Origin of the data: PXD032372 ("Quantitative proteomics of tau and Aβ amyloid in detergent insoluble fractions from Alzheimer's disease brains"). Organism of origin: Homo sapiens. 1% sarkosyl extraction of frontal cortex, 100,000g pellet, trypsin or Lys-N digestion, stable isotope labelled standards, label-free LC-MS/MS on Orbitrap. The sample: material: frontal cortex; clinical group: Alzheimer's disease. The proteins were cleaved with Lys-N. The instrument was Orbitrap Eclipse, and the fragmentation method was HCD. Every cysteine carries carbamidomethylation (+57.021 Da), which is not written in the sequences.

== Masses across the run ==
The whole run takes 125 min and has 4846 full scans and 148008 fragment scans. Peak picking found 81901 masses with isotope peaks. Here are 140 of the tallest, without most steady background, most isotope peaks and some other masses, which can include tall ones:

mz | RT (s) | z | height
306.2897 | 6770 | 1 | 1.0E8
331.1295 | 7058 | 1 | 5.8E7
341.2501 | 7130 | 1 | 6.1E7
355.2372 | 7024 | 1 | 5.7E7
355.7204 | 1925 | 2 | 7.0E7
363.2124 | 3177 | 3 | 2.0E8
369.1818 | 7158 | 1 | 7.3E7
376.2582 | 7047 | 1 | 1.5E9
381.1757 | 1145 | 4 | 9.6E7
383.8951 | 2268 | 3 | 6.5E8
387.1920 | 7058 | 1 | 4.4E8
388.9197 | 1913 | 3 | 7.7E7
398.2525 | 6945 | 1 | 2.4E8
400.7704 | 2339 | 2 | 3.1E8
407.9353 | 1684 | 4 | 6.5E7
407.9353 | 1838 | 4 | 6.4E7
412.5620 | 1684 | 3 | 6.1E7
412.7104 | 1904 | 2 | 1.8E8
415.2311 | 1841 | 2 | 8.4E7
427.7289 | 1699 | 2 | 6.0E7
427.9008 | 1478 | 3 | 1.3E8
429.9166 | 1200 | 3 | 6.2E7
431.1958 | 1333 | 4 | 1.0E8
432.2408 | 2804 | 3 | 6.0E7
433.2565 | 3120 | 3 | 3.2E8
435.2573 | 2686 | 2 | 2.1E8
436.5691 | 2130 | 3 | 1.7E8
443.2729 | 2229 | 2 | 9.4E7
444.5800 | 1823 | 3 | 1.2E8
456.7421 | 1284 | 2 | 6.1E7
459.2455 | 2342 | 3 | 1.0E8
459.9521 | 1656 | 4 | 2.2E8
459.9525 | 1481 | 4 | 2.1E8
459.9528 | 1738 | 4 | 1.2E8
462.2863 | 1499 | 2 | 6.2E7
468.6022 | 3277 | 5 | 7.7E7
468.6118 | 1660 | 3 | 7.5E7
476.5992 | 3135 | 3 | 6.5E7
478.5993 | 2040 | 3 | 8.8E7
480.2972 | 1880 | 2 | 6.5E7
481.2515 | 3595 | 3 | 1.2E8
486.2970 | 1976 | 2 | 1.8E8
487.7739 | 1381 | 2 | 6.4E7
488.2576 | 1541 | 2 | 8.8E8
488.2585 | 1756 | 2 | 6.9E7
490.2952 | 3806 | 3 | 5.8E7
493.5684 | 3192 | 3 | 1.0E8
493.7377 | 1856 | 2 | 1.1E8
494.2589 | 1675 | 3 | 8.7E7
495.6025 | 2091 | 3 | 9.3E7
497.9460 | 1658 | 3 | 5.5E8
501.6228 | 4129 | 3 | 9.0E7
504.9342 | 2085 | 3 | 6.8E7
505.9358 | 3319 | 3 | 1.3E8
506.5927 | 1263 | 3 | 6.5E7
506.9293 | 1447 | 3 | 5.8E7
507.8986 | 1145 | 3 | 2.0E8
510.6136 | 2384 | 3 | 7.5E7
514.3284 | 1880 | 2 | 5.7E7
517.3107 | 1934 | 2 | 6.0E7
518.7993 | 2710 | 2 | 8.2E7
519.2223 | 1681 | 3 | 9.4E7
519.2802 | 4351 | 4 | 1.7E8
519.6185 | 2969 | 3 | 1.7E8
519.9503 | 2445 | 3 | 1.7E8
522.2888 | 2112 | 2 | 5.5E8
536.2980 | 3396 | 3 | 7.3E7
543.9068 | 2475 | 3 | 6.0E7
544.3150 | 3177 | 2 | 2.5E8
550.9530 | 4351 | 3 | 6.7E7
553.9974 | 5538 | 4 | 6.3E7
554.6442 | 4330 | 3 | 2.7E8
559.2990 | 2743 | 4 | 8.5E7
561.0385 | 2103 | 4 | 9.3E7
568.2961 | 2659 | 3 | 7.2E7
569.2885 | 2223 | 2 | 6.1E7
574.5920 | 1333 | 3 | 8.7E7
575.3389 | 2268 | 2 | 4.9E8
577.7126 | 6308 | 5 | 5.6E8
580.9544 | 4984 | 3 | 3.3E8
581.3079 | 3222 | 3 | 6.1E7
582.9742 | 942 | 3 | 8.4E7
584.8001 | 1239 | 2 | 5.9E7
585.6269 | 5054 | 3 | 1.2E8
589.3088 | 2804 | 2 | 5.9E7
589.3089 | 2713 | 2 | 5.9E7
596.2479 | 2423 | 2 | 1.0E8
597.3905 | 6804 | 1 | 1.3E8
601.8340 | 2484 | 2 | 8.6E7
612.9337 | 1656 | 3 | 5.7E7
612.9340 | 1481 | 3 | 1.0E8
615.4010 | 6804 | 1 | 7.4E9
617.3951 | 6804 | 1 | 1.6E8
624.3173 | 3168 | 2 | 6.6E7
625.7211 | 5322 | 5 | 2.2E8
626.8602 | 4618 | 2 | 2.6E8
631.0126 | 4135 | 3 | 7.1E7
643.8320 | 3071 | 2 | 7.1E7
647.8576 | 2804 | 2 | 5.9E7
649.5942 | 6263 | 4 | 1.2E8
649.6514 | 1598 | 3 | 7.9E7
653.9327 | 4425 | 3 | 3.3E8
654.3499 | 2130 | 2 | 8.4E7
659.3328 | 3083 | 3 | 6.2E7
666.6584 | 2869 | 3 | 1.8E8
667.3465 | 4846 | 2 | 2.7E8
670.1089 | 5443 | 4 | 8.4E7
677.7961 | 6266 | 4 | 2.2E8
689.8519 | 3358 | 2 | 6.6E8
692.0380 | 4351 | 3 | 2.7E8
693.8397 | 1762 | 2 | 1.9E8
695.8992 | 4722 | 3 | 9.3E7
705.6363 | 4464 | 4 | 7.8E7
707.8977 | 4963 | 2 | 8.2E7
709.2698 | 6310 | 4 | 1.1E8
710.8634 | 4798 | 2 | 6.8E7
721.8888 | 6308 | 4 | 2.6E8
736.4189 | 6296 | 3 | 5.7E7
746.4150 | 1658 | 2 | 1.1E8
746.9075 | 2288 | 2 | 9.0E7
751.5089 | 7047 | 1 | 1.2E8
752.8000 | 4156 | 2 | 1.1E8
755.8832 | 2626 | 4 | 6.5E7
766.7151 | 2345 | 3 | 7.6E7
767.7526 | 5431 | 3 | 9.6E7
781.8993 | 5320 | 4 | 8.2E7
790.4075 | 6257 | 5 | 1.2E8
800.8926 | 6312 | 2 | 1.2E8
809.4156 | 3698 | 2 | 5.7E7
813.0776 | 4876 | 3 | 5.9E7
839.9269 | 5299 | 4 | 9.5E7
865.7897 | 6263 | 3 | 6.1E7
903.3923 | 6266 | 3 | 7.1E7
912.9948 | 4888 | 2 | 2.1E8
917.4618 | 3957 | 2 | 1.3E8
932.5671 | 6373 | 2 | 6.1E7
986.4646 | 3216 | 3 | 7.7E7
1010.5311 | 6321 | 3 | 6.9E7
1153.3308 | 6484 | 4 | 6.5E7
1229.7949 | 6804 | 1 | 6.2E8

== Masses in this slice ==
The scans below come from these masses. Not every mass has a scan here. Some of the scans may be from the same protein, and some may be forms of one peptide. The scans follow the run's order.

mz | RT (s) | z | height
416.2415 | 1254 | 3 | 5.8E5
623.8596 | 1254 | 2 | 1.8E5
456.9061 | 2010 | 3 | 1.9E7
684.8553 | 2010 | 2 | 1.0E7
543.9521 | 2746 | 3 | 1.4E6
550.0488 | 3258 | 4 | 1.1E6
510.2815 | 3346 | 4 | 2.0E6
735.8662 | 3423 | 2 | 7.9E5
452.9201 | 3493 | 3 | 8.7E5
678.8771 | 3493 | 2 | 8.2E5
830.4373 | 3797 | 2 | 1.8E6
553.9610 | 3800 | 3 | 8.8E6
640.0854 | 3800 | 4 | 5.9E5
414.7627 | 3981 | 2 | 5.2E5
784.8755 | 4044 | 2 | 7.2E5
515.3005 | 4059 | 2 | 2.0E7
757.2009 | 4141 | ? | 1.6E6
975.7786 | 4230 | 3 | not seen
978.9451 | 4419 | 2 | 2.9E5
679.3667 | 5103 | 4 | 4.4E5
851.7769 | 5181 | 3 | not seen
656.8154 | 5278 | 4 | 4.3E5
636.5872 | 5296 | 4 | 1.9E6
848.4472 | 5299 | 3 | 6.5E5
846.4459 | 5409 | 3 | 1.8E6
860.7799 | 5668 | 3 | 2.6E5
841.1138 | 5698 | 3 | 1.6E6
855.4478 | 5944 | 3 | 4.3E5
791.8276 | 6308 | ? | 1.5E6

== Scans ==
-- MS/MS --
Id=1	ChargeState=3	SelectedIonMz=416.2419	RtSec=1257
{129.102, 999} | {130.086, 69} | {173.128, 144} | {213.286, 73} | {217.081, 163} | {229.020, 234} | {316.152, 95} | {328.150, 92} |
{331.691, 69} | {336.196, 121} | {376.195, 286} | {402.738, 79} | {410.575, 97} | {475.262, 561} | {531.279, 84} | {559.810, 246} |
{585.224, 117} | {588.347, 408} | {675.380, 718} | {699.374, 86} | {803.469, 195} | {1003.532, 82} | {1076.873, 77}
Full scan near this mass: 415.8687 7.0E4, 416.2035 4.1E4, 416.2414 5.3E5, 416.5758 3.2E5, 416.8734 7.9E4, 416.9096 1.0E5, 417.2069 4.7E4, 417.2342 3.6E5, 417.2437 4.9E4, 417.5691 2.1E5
Peak annotations:
y3: 376.195
y4: 475.262
y5: 588.347
y6: 675.380
y7: 803.469
y10++: 559.810
b3-NH3: 328.150
int SE: 217.081
int SEV: 316.152
First choice: KSEVKSLVNRS (0.99)
Protein: Kinesin heavy chain isoform 5C (KIF5C, O60282)

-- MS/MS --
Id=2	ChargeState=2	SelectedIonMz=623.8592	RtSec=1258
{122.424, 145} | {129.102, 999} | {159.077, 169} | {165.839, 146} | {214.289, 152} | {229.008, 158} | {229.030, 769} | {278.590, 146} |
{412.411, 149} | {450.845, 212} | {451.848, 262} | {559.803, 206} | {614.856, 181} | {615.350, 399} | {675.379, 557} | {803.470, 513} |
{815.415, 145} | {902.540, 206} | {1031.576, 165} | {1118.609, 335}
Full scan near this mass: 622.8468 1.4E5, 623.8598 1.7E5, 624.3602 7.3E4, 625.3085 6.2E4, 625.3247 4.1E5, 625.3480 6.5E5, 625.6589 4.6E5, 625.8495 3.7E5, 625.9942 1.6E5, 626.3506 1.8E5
Same neutral mass as scan 1, at another charge and at about the same time. Shared peaks include scan 1's y6, y7 and y10++.
Peak annotations:
y6: 675.379
y7: 803.470
y8: 902.540
y9: 1031.576
y10: 1118.609
y10++: 559.803
parent-H2O++: 614.856
parent-NH3++: 615.350
First choice: KSEVKSLVNRS (0.99)
Protein: Kinesin heavy chain isoform 5C (KIF5C, O60282)

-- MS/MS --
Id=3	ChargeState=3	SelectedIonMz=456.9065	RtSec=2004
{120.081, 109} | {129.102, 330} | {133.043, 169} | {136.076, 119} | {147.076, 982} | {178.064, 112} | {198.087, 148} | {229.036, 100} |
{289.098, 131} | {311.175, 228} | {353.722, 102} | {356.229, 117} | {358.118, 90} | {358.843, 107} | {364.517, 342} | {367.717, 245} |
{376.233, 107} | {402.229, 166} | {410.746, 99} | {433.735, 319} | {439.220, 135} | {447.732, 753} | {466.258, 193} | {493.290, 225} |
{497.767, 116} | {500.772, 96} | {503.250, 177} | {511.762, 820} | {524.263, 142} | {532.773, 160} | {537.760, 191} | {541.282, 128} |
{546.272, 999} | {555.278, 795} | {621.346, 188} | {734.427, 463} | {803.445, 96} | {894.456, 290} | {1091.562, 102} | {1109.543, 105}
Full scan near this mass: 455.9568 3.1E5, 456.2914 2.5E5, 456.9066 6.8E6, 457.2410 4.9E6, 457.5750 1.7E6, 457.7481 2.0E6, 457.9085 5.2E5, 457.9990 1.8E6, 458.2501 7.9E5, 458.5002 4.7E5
Peak annotations:
y2: 147.076
b4: 356.229
b5: 493.290
b6: 621.346
b6++: 311.175
b7: 734.427
b7++: 367.717
b8: 894.456
b8++: 447.732
b9++: 511.762
b10: 1109.543
b10++: 555.278
b3-H2O++: 120.081
b8-NH3++: 439.220
b9-NH3++: 503.250
b10-H2O++: 546.272
immonium C(cam): 133.043
First choice: KGAVHQLCQSLAG (0.99)
Protein: Dihydropteridine reductase (QDPR, P09417)

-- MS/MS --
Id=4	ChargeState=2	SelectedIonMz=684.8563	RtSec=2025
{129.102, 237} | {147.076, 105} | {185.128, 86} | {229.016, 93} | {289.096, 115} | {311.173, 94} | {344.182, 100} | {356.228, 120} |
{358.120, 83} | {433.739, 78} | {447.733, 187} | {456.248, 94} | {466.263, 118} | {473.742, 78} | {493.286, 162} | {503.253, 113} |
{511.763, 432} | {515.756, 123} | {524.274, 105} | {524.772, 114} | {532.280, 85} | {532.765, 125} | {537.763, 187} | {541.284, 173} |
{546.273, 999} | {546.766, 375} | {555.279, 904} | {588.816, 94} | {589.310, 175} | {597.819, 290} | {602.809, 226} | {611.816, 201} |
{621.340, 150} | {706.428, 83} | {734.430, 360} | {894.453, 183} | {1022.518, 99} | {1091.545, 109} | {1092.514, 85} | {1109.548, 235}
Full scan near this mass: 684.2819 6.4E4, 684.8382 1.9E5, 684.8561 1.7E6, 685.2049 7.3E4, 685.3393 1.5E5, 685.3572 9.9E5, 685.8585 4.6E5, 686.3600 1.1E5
The same neutral mass as scan 3, at another charge and at about the same time. Shared peaks include that scan's b6++, b7, b8, b8++, b9++, b10, b10++ and y2.
Peak annotations:
y2: 147.076
b4: 356.228
b5: 493.286
b6: 621.340
b6++: 311.173
b7: 734.430
b8: 894.453
b8++: 447.733
b9: 1022.518
b9++: 511.763
b10: 1109.548
b10++: 555.279
b11++: 611.816
b9-NH3++: 503.253
b10-H2O: 1091.545
b10-NH3: 1092.514
b10-H2O++: 546.273
b10-NH3++: 546.766
b11-H2O++: 602.809
a7: 706.428
int LA: 185.128
int CQ: 289.096
First choice: KGAVHQLCQSLAG (0.99)
Protein: Dihydropteridine reductase (QDPR, P09417)

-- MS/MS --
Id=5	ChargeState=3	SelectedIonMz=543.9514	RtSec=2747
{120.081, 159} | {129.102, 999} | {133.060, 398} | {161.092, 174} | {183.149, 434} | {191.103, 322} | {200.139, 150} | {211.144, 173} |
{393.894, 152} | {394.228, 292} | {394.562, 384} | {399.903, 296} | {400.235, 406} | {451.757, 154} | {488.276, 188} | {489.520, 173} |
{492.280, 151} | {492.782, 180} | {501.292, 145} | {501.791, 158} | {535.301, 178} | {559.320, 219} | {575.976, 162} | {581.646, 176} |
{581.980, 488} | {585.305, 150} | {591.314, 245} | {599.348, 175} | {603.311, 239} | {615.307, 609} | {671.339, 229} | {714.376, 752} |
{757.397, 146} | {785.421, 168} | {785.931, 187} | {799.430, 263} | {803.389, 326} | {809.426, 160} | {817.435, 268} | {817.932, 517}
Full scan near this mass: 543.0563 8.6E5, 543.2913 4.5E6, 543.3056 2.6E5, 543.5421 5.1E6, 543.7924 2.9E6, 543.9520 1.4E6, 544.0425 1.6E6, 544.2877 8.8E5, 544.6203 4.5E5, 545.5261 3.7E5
Peak annotations:
y1: 133.060
y4: 488.276
y5: 559.320
y7: 803.389
b7: 615.307
b8: 714.376
y6-NH3: 671.339
First choice: KTGAEGAVLDEAKNIN (0.90)
Protein: Kinesin heavy chain isoform 5C (KIF5C, O60282) (or a close relative)

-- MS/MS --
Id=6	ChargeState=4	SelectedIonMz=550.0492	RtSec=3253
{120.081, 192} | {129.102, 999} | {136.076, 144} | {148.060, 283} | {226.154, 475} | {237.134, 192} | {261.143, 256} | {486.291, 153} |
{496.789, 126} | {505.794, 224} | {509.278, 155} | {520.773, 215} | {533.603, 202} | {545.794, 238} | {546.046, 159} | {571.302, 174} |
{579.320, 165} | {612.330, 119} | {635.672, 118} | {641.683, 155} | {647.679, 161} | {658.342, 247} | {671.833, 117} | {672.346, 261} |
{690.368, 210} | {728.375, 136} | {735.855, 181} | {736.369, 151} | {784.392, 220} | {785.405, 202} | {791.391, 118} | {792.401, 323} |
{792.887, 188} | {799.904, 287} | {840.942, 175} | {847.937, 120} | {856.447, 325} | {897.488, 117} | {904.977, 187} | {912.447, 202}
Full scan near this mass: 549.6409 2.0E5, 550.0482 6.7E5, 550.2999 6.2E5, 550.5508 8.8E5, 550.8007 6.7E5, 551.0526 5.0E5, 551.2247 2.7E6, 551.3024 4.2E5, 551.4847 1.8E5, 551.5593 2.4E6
Peak annotations:
y1: 148.060
y2: 261.143
y4: 486.291
y9++: 579.320
y11++: 672.346
y16+++: 647.679
y17+++: 690.368
b9++: 520.773
b13++: 799.904
b13+++: 533.603
b14++: 856.447
b14+++: 571.302
b15++: 904.977
b2-H2O++: 120.081
b4-H2O++: 226.154
b13-NH3++: 791.391
b14-NH3++: 847.937
parent-NH3++++: 545.794
parent-NH3++++ M+1: 546.046
First choice: KQLVRDNADLRCELPKLE (0.99)
Protein: Kinesin heavy chain isoform 5C (KIF5C, O60282) (or a close relative)

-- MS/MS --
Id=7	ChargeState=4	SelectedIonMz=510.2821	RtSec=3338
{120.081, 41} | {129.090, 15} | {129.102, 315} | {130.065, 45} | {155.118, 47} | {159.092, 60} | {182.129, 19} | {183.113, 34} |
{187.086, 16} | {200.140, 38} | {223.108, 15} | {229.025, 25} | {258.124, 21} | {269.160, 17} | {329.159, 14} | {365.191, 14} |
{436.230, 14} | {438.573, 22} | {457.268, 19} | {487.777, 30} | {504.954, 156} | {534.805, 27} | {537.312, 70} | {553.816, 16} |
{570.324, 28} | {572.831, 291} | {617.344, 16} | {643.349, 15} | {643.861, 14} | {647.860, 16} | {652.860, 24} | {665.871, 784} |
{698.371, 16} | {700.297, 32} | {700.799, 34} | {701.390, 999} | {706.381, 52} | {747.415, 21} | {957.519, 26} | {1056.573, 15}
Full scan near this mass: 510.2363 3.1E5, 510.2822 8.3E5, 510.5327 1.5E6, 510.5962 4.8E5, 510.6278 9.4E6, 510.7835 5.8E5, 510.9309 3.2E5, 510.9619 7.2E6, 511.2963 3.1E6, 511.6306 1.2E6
Peak annotations:
y2: 269.160
y10++: 553.816
y12++: 647.860
y13++: 698.371
b4: 457.268
b5: 643.349
b2-H2O++: 120.081
immonium W: 159.092
First choice: KQSIWTSTISSHLATKHL (0.90)
Protein: Dihydropteridine reductase (QDPR, P09417)

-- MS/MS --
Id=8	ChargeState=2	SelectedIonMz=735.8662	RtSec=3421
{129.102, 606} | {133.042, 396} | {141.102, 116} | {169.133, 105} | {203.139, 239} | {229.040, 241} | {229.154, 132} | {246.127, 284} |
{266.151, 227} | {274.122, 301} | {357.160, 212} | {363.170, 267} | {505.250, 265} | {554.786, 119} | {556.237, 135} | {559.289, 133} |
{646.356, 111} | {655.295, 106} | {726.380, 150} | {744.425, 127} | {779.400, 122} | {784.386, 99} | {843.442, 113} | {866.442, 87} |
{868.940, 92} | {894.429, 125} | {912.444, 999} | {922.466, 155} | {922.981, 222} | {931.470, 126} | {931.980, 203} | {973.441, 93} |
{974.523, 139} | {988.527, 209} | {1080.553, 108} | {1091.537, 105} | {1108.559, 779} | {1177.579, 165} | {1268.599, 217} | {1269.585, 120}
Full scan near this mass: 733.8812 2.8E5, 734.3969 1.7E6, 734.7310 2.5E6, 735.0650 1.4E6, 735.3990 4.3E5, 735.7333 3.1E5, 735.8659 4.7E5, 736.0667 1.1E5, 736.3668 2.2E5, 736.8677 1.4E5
Peak annotations:
y2: 203.139
y3: 363.170
y5: 559.289
b7: 726.380
b9: 912.444
b10++: 505.250
b11: 1108.559
b11++: 554.786
b12: 1268.599
b8-H2O: 779.400
b9-H2O: 894.429
b11-NH3: 1091.537
int CL-CO: 246.127
int CL: 274.122
int PVC: 357.160
immonium C(cam): 133.042
First choice: KEVGPTNADPVCLA (0.90)
Protein: Ceruloplasmin (CP, P00450)

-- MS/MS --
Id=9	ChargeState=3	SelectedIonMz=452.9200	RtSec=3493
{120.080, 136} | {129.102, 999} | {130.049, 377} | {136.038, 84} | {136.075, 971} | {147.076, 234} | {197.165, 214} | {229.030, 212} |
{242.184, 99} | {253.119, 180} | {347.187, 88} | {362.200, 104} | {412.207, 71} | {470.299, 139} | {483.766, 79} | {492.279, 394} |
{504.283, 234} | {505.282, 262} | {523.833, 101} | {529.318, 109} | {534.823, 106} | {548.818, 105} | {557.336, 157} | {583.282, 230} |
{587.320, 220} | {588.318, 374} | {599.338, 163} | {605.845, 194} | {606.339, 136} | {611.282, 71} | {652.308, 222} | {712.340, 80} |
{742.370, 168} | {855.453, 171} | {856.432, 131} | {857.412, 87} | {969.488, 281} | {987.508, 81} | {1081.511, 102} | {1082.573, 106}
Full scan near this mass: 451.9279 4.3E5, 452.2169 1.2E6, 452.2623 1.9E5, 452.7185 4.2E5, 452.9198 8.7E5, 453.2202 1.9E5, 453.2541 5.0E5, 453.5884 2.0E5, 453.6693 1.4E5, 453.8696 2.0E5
Peak annotations:
y1: 147.076
b2: 242.184
b4: 470.299
b5: 599.338
b8++: 492.279
b9++: 548.818
b10++: 605.845
y1-NH3: 130.049
b8-NH3++: 483.766
First choice: KIIDEIRDLNQ (0.99)
Protein: Kinesin heavy chain isoform 5C (KIF5C, O60282)

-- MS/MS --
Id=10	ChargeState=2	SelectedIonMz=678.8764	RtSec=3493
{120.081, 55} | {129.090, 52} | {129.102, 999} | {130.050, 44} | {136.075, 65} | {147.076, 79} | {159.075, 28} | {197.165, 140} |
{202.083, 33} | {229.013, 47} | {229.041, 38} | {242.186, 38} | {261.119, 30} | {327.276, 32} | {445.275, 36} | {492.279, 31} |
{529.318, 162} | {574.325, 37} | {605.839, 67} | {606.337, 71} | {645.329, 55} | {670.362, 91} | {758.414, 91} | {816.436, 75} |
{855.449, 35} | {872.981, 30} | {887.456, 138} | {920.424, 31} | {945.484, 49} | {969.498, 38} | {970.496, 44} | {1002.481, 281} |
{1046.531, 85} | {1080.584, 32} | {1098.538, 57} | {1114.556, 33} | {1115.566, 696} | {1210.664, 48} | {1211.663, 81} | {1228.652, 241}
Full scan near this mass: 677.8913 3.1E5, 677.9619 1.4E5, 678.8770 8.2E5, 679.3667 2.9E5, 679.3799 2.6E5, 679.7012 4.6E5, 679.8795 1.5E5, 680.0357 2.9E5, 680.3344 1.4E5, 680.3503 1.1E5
Same neutral mass as scan 9, in a different charge state and at about the same time. Shared peaks include that scan's b2, b8++, b10++ and y1.
Peak annotations:
y1: 147.076
y2: 261.119
y5: 645.329
y6: 758.414
y7: 887.456
y8: 1002.481
y9: 1115.566
y10: 1228.652
b2: 242.186
b8++: 492.279
b10++: 605.839
y1-NH3: 130.050
y9-NH3: 1098.538
a3: 327.276
parent-NH3++: 670.362
b10++ M+1: 606.337
First choice: KIIDEIRDLNQ (0.99)
Protein: Kinesin heavy chain isoform 5C (KIF5C, O60282)

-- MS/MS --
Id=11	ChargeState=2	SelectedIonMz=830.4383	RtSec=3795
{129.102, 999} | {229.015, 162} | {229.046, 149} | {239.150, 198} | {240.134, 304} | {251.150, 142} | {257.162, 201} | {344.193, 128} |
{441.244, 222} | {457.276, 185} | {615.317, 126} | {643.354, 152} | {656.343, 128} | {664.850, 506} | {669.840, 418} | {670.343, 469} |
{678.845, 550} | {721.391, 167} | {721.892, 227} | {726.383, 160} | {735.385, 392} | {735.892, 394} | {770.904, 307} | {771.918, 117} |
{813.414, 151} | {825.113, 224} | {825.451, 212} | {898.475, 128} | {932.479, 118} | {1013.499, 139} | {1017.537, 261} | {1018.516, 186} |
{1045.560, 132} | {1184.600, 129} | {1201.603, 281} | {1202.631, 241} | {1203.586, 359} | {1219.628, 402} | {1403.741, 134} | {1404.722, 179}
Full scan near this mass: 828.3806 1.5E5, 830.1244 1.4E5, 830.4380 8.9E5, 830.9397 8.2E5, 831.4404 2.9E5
Peak annotations:
y4: 441.244
y6: 615.317
y10: 1017.537
y11: 1203.586
b2: 257.162
b3: 344.193
b4: 457.276
b5: 643.354
b8: 932.479
b9: 1045.560
b11: 1219.628
b12++: 678.845
b13++: 735.385
b14++: 770.904
y9-H2O: 898.475
b2-H2O: 239.150
b2-NH3: 240.134
b6-H2O: 726.383
b7-H2O: 813.414
b11-H2O: 1201.603
b12-H2O++: 669.840
b12-NH3++: 670.343
int HL: 251.150
b13++ M+1: 735.892
First choice: KQSIWTSTISSHLAT (0.99)
Protein: Dihydropteridine reductase (QDPR, P09417)

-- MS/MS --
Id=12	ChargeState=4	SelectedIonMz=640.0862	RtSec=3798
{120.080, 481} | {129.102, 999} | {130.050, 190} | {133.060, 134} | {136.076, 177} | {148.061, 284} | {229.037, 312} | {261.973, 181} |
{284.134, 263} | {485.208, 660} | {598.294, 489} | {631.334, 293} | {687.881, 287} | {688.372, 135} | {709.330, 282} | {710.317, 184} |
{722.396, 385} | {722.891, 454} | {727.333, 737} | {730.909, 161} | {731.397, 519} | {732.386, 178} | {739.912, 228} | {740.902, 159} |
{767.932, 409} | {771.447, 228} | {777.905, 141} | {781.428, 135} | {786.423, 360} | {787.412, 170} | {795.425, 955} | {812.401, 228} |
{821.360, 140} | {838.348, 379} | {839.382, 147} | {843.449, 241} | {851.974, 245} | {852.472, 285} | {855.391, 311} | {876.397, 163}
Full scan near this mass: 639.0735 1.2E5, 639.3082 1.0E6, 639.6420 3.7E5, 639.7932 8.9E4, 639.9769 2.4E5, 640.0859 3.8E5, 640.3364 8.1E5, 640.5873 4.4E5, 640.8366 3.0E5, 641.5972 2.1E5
Peak annotations:
y2: 284.134
y4: 485.208
y5: 598.294
y6: 727.333
y7: 855.391
b11++: 631.334
b12++: 687.881
b13++: 731.397
b14++: 795.425
b15++: 851.974
y1-NH3: 130.050
y6-H2O: 709.330
b13-H2O++: 722.396
b13-NH3++: 722.891
b14-H2O++: 786.423
b15-NH3++: 843.449
b15++ M+1: 852.472
First choice: KTTTLTTTQRELSQLQELSNHQ (0.90)
Protein: Kinesin heavy chain isoform 5C (KIF5C, O60282)

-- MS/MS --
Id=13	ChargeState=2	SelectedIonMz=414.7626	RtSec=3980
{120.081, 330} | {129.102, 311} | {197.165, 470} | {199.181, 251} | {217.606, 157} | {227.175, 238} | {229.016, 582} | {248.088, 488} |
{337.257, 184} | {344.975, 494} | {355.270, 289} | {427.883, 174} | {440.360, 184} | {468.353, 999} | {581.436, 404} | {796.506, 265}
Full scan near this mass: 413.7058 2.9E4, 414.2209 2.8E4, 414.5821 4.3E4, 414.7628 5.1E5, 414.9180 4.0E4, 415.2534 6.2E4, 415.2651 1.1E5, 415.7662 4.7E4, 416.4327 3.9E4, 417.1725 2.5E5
Peak annotations:
y2: 248.088
b3: 355.270
b4: 468.353
b5: 581.436
b3-H2O: 337.257
a4: 440.360
int LL-CO: 199.181
int LL: 227.175
First choice: KLLLLND (0.95)
Protein: Kinesin heavy chain isoform 5C (KIF5C, O60282) (or a close relative)

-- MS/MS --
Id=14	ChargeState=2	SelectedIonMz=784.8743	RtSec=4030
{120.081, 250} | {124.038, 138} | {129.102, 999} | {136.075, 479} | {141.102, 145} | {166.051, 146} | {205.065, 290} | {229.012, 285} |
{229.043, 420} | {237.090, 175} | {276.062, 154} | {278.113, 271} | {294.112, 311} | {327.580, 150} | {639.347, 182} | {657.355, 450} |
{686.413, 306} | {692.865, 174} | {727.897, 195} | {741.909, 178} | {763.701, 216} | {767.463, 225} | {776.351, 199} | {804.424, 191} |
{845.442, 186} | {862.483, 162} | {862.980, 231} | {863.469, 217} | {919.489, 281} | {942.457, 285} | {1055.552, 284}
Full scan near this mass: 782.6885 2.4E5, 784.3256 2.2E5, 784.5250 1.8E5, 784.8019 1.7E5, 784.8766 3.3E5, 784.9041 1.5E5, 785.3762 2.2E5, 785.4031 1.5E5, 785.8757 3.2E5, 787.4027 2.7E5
Peak annotations:
y2: 237.090
y3: 294.112
b7: 657.355
b10: 942.457
b11: 1055.552
b7-H2O: 639.347
parent-NH3++: 776.351
int GYG: 278.113
immonium Y: 136.075
First choice: KAALDGTPGMIGYGM[Oxidation]A (0.90)
Protein: Dihydropteridine reductase (QDPR, P09417)

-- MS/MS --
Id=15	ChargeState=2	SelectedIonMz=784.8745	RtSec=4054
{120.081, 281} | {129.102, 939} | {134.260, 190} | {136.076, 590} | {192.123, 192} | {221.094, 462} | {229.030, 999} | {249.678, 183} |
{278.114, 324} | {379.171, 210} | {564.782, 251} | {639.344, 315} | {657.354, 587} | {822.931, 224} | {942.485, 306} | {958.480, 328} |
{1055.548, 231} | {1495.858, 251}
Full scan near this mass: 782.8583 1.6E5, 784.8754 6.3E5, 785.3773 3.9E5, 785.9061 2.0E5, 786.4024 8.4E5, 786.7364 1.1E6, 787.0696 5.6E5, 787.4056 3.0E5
Peak annotations:
y2: 221.094
y3: 278.114
b7: 657.354
b10: 958.480
b12++: 564.782
b7-H2O: 639.344
immonium Y: 136.076
First choice: KAALDGTPGM[Oxidation]IGYGMA (0.85); else KAALDGTPGMIGYGM[Oxidation]A (0.05)
These differ only in where the modification sits.
Protein: Dihydropteridine reductase (QDPR, P09417)

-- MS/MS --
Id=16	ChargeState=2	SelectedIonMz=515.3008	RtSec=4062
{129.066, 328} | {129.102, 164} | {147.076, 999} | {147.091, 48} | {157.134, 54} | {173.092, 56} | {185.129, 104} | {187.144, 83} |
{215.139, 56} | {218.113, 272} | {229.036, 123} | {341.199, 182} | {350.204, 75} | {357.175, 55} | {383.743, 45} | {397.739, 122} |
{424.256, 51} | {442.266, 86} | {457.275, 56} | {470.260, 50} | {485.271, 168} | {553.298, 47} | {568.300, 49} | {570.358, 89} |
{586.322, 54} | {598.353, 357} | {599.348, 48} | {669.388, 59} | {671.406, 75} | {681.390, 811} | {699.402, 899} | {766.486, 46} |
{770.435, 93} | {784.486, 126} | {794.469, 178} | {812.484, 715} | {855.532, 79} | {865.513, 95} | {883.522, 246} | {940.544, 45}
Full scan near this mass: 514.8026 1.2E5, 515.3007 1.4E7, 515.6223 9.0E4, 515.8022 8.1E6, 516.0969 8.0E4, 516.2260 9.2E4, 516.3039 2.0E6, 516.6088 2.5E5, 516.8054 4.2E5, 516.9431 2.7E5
Peak annotations:
y2: 147.076
y3: 218.113
b5: 485.271
b6: 598.353
b7: 699.402
b7++: 350.204
b8: 812.484
b9: 883.522
b9++: 442.266
b10: 940.544
y2-H2O: 129.066
b7-H2O: 681.390
b7-H2O++: 341.199
b8-H2O: 794.469
b8-H2O++: 397.739
b9-H2O: 865.513
a5: 457.275
a6: 570.358
a7: 671.406
a8: 784.486
a9: 855.532
int LA-CO: 157.134
int LA: 185.129
int LT-CO: 187.144
int LT: 215.139
int EGGL: 357.175
First choice: KEGGLLTLAGA (0.99)
Protein: Dihydropteridine reductase (QDPR, P09417)

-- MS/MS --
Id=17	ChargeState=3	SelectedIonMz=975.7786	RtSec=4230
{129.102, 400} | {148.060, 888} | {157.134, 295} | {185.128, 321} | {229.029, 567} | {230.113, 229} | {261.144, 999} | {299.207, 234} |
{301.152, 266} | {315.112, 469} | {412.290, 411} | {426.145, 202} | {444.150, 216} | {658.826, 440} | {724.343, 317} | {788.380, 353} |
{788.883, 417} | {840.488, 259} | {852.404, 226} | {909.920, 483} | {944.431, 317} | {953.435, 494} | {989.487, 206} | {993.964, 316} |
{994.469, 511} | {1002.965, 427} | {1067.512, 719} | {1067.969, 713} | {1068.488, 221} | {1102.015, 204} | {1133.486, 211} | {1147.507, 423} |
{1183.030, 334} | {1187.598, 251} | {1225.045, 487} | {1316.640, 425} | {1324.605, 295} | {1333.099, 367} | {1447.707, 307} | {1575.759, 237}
Peak annotations:
y1: 148.060
y2: 261.144
b3: 299.207
b4: 412.290
b8: 840.488
b11: 1187.598
b12: 1316.640
b12++: 658.826
b13: 1447.707
b13++: 724.343
b14: 1575.759
b14++: 788.380
b15++: 852.404
b16++: 909.920
b17++: 953.435
b18++: 1002.965
b20++: 1147.507
b21++: 1183.030
b24++: 1333.099
b17-H2O++: 944.431
b18-H2O++: 993.964
b18-NH3++: 994.469
b22-NH3++: 1225.045
b24-NH3++: 1324.605
int AL-CO: 157.134
int AL: 185.128
int TQ: 230.113
int ATQ: 301.152
b14++ M+1: 788.883
First choice: KAVIKNADMSEEMQQDSVECATQALE (0.99)
Protein: Dynein light chain 1, cytoplasmic (DYNLL1, P63167)

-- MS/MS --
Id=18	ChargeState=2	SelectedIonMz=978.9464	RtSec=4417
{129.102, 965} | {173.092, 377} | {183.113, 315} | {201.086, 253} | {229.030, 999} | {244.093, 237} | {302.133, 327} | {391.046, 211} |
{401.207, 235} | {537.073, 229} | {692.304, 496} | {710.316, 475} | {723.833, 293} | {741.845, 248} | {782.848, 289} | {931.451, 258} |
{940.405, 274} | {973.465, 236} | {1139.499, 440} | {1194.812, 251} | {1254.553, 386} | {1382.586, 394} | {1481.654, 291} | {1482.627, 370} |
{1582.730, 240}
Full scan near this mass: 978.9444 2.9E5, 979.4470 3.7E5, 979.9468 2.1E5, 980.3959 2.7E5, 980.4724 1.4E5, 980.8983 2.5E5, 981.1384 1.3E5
Peak annotations:
b6: 710.316
b8: 940.405
b10: 1139.499
b12: 1382.586
b13: 1481.654
b6-H2O: 692.304
b14-H2O++: 782.848
int TAE: 302.133
First choice: KMTDSFTEQADQVTAEVG (0.90)
Protein: Dihydropteridine reductase (QDPR, P09417)

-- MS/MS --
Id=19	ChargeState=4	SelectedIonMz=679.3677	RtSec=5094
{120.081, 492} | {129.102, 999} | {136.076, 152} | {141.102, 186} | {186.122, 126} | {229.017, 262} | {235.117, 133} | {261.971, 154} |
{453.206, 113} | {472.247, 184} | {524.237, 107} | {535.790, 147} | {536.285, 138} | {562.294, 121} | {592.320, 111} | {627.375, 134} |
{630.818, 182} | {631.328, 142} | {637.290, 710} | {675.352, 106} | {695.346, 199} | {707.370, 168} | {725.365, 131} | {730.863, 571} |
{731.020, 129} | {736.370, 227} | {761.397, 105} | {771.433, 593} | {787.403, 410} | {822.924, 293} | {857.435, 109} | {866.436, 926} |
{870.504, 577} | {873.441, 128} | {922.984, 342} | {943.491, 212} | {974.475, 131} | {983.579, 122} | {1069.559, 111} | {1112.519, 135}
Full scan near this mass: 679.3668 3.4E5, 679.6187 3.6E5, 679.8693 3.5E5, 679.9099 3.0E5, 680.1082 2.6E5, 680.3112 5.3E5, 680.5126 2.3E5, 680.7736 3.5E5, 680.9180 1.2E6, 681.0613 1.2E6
Peak annotations:
y5: 637.290
y6: 736.370
y8: 974.475
y11++: 630.818
y12++: 695.346
y13++: 730.863
y14++: 787.403
y15++: 822.924
y16++: 866.436
y17++: 922.984
b8: 771.433
b9: 870.504
b10: 983.579
y16-H2O++: 857.435
immonium Y: 136.076
First choice: KSLSALGNVISALAEGTKTHVPYRDS (0.90)
Protein: Kinesin heavy chain isoform 5C (KIF5C, O60282)

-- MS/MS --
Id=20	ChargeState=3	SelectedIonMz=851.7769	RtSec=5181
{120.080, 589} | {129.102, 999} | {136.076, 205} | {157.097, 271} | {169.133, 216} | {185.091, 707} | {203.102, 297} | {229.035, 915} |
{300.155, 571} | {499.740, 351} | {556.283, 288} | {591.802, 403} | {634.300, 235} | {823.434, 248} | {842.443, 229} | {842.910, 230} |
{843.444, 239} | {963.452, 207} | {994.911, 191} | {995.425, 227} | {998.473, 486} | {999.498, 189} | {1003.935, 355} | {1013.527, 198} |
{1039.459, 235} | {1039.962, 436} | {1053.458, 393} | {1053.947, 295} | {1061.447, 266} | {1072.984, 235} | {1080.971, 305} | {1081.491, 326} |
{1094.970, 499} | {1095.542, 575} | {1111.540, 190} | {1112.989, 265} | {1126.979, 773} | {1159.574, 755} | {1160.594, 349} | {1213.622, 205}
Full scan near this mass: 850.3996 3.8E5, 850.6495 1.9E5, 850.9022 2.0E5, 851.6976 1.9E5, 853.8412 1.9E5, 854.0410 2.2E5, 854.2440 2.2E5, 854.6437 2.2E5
Peak annotations:
y5: 634.300
y8: 963.452
y10: 1159.574
b11: 998.473
b11++: 499.740
b12++: 556.283
b13++: 591.802
First choice: KNSGM[Oxidation]PPGAAAIAVLPVTLDTPM[Oxidation]NR (0.90)
Protein: Dihydropteridine reductase (QDPR, P09417)

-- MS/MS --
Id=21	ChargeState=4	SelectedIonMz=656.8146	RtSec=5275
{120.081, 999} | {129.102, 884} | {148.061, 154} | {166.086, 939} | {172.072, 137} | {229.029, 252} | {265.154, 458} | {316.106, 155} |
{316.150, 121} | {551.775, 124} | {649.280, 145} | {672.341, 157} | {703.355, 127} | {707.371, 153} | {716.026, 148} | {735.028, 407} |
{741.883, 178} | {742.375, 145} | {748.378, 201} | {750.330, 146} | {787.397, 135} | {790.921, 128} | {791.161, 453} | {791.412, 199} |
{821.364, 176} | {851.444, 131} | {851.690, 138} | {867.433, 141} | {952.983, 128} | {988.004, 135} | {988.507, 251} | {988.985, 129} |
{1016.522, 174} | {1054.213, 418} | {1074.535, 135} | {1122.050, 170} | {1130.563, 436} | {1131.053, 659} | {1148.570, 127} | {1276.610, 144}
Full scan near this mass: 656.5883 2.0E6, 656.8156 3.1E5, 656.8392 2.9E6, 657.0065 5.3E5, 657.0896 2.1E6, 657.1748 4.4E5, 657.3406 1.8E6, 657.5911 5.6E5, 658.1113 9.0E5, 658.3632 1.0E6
Peak annotations:
y2: 316.106
y5: 649.280
y6: 750.330
y7: 821.364
b13++: 707.371
b14++: 787.397
b20+++: 716.026
First choice: KLDELGSKGLWADCVMATGLYHC (0.90)
Protein: Claudin-11 (CLDN11, O75508)

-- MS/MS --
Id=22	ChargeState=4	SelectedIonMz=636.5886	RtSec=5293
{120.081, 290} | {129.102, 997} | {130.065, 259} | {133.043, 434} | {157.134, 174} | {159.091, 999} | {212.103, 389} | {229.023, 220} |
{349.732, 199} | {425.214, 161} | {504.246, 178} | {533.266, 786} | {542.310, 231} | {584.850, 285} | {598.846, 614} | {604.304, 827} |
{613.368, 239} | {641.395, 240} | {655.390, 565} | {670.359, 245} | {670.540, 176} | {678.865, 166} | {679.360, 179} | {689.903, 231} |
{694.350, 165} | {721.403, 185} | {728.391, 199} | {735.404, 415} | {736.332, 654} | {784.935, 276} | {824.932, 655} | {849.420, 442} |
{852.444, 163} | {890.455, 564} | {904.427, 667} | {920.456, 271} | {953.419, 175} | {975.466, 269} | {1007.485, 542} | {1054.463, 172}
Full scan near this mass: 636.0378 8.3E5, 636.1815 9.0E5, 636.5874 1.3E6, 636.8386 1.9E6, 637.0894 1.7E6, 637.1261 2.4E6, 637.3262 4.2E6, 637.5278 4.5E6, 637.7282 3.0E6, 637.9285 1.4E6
Peak annotations:
y6: 533.266
y7: 604.304
y10: 904.427
y11: 975.466
b10++: 542.310
b11++: 598.846
b12++: 655.390
b13++: 735.404
b14++: 784.935
immonium C(cam): 133.043
immonium W: 159.091
First choice: KLLGEEKVDAILCVAGGWAGGNAKS (0.90)
Protein: Dihydropteridine reductase (QDPR, P09417)

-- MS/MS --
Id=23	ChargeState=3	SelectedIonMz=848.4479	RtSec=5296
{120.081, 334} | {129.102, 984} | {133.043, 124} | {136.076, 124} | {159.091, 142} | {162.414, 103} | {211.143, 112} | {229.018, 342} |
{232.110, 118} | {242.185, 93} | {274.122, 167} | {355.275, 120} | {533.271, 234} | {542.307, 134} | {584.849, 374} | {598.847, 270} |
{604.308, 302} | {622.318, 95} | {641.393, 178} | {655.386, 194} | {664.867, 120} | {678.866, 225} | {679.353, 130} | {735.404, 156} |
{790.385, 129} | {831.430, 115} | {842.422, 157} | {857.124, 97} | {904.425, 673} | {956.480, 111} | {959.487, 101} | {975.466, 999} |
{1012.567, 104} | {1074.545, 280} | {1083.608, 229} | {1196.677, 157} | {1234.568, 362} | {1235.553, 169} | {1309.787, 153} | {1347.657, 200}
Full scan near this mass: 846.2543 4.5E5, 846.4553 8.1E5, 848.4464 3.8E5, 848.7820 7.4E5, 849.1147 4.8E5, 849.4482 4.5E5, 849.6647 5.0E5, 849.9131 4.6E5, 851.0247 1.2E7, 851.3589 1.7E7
Same neutral mass as scan 22, in a different charge state and at about the same time. The peaks in common include that scan's b10++, b11++, b12++, b13++, y6, y7, y10 and y11.
Peak annotations:
y6: 533.271
y7: 604.308
y8: 790.385
y10: 904.425
y11: 975.466
y12: 1074.545
y13: 1234.568
y14: 1347.657
b2: 242.185
b3: 355.275
b9: 1012.567
b10: 1083.608
b10++: 542.307
b11: 1196.677
b11++: 598.847
b12: 1309.787
b12++: 655.386
b13++: 735.404
int LC: 274.122
immonium C(cam): 133.043
immonium W: 159.091
First choice: KLLGEEKVDAILCVAGGWAGGNAKS (0.99)
Protein: Dihydropteridine reductase (QDPR, P09417)

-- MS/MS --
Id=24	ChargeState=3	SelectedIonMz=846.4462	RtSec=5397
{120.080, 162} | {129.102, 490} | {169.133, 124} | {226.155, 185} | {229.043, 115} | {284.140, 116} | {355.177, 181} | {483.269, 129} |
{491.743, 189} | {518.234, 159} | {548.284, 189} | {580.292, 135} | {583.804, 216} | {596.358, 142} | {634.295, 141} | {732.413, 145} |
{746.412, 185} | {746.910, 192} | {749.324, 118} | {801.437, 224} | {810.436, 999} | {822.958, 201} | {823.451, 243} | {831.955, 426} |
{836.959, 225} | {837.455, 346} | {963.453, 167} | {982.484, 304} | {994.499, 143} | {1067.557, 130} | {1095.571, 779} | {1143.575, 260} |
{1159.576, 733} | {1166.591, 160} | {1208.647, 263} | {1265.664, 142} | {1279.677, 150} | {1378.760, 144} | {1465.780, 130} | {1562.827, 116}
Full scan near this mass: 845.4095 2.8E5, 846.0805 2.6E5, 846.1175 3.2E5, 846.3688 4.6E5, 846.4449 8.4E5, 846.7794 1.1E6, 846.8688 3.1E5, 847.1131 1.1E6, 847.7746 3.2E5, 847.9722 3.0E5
Relative to scan 20, the neutral mass is about 15.99 Da lighter. The peaks in common include scan 20's y5, y8 and y10. Shifted by that mass, divided by the ion's charge: that scan's b11 to 982.484, b11++ to 491.743, b12++ to 548.284, b13++ to 583.804.
Peak annotations:
y5: 634.295
y6: 749.324
y8: 963.453
y10: 1159.576
y10++: 580.292
b5: 518.234
b11: 982.484
b11++: 491.743
b12: 1095.571
b12++: 548.284
b13: 1166.591
b13++: 583.804
b14: 1265.664
b15: 1378.760
y21-NH3++: 1067.557
First choice: KNSGMPPGAAAIAVLPVTLDTPM[Oxidation]NR (0.90)
Protein: Dihydropteridine reductase (QDPR, P09417)

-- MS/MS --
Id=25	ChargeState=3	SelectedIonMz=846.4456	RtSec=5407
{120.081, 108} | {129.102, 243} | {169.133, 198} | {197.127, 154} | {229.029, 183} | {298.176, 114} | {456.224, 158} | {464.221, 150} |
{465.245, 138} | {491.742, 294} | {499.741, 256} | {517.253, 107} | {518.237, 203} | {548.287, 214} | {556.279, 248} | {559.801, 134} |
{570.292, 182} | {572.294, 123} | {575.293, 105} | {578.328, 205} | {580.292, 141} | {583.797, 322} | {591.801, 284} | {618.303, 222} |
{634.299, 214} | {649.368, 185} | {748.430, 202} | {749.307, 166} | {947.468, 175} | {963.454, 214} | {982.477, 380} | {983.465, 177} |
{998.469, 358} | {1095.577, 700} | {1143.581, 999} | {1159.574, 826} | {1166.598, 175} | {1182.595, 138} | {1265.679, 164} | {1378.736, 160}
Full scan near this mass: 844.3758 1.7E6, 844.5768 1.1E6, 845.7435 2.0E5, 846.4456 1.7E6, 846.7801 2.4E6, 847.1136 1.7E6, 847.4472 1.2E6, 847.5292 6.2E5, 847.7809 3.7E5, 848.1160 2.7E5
The same precursor as scan 24 and at about the same time. Recurring here: that scan's b13, b13++, b14, b15, y5, y8, y10 and y10++.
Peak annotations:
y5: 634.299
y8: 963.454
y10: 1159.574
y10++: 580.292
b5: 518.237
b10++: 456.224
b11: 982.477
b11++: 491.742
b12: 1095.577
b12++: 548.287
b13: 1166.598
b13++: 583.797
b14: 1265.679
b15: 1378.736
b13-NH3++: 575.293
int PV-CO: 169.133
int PV: 197.127
int PVT: 298.176
int PPGAAA: 465.245
First choice: KNSGMPPGAAAIAVLPVTLDTPM[Oxidation]NR (0.90)
Protein: Dihydropteridine reductase (QDPR, P09417)

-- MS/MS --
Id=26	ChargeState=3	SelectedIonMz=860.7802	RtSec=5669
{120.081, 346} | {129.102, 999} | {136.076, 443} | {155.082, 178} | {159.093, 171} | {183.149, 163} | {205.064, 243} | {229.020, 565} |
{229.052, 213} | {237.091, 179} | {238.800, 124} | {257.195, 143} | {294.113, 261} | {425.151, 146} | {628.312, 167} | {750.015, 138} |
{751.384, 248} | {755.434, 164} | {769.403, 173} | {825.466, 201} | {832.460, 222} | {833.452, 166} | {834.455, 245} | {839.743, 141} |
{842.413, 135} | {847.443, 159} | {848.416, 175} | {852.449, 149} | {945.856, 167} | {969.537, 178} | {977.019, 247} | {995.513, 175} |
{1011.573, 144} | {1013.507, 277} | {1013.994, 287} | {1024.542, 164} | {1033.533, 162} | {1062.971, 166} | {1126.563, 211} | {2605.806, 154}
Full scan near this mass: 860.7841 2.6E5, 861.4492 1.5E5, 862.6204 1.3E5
Peak annotations:
y2: 237.091
y3: 294.113
b11: 1011.573
b16++: 755.434
b18++: 834.455
b21++: 977.019
b18-H2O++: 825.466
b22-H2O++: 1024.542
immonium Y: 136.076
First choice: KEGGLLTLAGAKAALDGTPGMIGYGM[Oxidation]A as its M+1 isotope (0.60)
Protein: Dihydropteridine reductase (QDPR, P09417), if the peptide is right

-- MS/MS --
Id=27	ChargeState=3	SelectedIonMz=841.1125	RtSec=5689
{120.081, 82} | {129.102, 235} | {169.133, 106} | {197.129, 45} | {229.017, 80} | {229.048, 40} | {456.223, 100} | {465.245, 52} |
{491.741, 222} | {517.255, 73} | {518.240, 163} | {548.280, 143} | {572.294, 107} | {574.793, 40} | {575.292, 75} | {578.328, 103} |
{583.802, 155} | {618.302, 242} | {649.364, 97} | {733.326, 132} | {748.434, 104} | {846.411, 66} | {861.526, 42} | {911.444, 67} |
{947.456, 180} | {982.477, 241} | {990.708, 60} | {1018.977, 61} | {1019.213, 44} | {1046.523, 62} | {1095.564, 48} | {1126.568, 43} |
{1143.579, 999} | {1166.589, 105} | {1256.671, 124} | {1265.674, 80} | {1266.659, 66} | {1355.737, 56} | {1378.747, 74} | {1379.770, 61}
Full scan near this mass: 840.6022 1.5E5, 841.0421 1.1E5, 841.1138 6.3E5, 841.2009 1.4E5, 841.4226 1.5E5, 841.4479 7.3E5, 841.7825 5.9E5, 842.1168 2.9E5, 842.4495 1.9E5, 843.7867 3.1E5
Compared with scan 25, this peptide measures about 16.00 Da lighter. Recurring here: scan 25's b11, b11++, b12, b12++, b13, b13++, b14 and b15. Moved by the same mass, divided by the ion's charge: that scan's y5 to 618.302, y8 to 947.456, y10 to 1143.579, y10++ to 572.294.
Peak annotations:
y4: 517.255
y5: 618.302
y6: 733.326
y7: 846.411
y8: 947.456
y9: 1046.523
y10: 1143.579
y10++: 572.294
y11: 1256.671
y12: 1355.737
b5: 518.240
b10: 911.444
b10++: 456.223
b11: 982.477
b11++: 491.741
b12: 1095.564
b12++: 548.280
b13: 1166.589
b13++: 583.802
b14: 1265.674
b15: 1378.747
y10-NH3: 1126.568
b13-H2O++: 574.793
b13-NH3++: 575.292
int PV-CO: 169.133
int PV: 197.129
int PPGAAA: 465.245
First choice: KNSGMPPGAAAIAVLPVTLDTPMNR (0.99)
Protein: Dihydropteridine reductase (QDPR, P09417)

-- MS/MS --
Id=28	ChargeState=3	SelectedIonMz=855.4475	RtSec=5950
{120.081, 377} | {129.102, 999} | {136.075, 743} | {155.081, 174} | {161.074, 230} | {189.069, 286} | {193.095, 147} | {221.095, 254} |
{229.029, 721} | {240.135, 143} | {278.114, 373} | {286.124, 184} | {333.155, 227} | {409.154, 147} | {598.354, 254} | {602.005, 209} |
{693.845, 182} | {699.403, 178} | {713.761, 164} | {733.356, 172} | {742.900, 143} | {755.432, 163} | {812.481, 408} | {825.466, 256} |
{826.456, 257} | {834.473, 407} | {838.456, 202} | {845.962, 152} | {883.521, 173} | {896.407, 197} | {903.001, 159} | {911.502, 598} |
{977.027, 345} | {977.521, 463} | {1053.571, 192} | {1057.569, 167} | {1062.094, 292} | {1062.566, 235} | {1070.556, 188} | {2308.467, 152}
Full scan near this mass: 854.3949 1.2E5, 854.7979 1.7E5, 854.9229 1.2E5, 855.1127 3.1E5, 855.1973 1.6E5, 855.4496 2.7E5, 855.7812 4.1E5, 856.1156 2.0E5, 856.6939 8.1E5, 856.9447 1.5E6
Peak annotations:
y2: 221.095
y3: 278.114
y9: 896.407
b6: 598.354
b7: 699.403
b8: 812.481
b9: 883.521
b16++: 755.432
b18++: 834.473
b20++: 911.502
b21++: 977.027
b23++: 1062.094
b2-H2O: 240.135
b18-H2O++: 825.466
b20-NH3++: 903.001
b23-NH3++: 1053.571
int PG: 155.081
int GM-CO: 161.074
int GM: 189.069
int GYGM: 409.154
immonium Y: 136.075
b21++ M+1: 977.521
First choice: KEGGLLTLAGAKAALDGTPGMIGYGMA as its M+1 isotope (0.90)
Protein: Dihydropteridine reductase (QDPR, P09417)

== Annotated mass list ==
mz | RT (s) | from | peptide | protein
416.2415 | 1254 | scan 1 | KSEVKSLVNRS | KIF5C
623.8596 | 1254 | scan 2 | KSEVKSLVNRS | KIF5C
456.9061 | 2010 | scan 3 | KGAVHQLCQSLAG | QDPR
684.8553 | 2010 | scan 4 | KGAVHQLCQSLAG | QDPR
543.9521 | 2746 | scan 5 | KTGAEGAVLDEAKNIN | KIF5C (or a close relative)
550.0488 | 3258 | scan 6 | KQLVRDNADLRCELPKLE | KIF5C (or a close relative)
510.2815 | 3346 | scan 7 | KQSIWTSTISSHLATKHL | QDPR
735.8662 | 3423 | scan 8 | KEVGPTNADPVCLA | CP
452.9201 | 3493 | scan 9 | KIIDEIRDLNQ | KIF5C
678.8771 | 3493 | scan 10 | KIIDEIRDLNQ | KIF5C
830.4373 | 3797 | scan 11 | KQSIWTSTISSHLAT | QDPR
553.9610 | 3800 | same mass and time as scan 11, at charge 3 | KQSIWTSTISSHLAT | QDPR
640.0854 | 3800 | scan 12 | KTTTLTTTQRELSQLQELSNHQ | KIF5C
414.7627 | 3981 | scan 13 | KLLLLND | KIF5C (or a close relative)
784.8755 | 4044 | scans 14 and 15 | KAALDGTPGMIGYGM[Oxidation]A | QDPR
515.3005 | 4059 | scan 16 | KEGGLLTLAGA | QDPR
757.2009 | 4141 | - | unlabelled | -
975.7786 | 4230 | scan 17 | KAVIKNADMSEEMQQDSVECATQALE | DYNLL1
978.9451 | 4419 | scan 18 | KMTDSFTEQADQVTAEVG | QDPR
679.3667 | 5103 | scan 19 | KSLSALGNVISALAEGTKTHVPYRDS | KIF5C
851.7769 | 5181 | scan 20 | KNSGM[Oxidation]PPGAAAIAVLPVTLDTPM[Oxidation]NR | QDPR
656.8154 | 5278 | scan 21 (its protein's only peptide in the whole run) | KLDELGSKGLWADCVMATGLYHC | CLDN11 (rests on one peptide)
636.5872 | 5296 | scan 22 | KLLGEEKVDAILCVAGGWAGGNAKS | QDPR
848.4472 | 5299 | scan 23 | KLLGEEKVDAILCVAGGWAGGNAKS | QDPR
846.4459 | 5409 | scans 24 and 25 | KNSGMPPGAAAIAVLPVTLDTPM[Oxidation]NR | QDPR
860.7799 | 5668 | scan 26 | KEGGLLTLAGAKAALDGTPGMIGYGM[Oxidation]A as its M+1 isotope (uncertain) | QDPR, if the peptide is right
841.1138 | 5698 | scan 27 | KNSGMPPGAAAIAVLPVTLDTPMNR | QDPR
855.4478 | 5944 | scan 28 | KEGGLLTLAGAKAALDGTPGMIGYGMA as its M+1 isotope | QDPR
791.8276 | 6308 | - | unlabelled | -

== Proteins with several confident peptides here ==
- Scans 1, 2, 5, 6, 9, 10, 12, 13 and 19: 7 peptides of Kinesin heavy chain isoform 5C (KIF5C, O60282). These scans cover residues 241-282, 522-543, 595-605, 730-740, 769-775 and 849-866 of its 957 residues. 3 of the peptides could also come from a close relative.
- Scans 3, 4, 7, 11, 14, 15, 16, 18, 20, 22, 23, 24, 25, 27 and 28: 9 peptides of Dihydropteridine reductase (QDPR, P09417). These scans cover residues 55-97 and 109-191 of its 244 residues. Scan 26 may belong here too.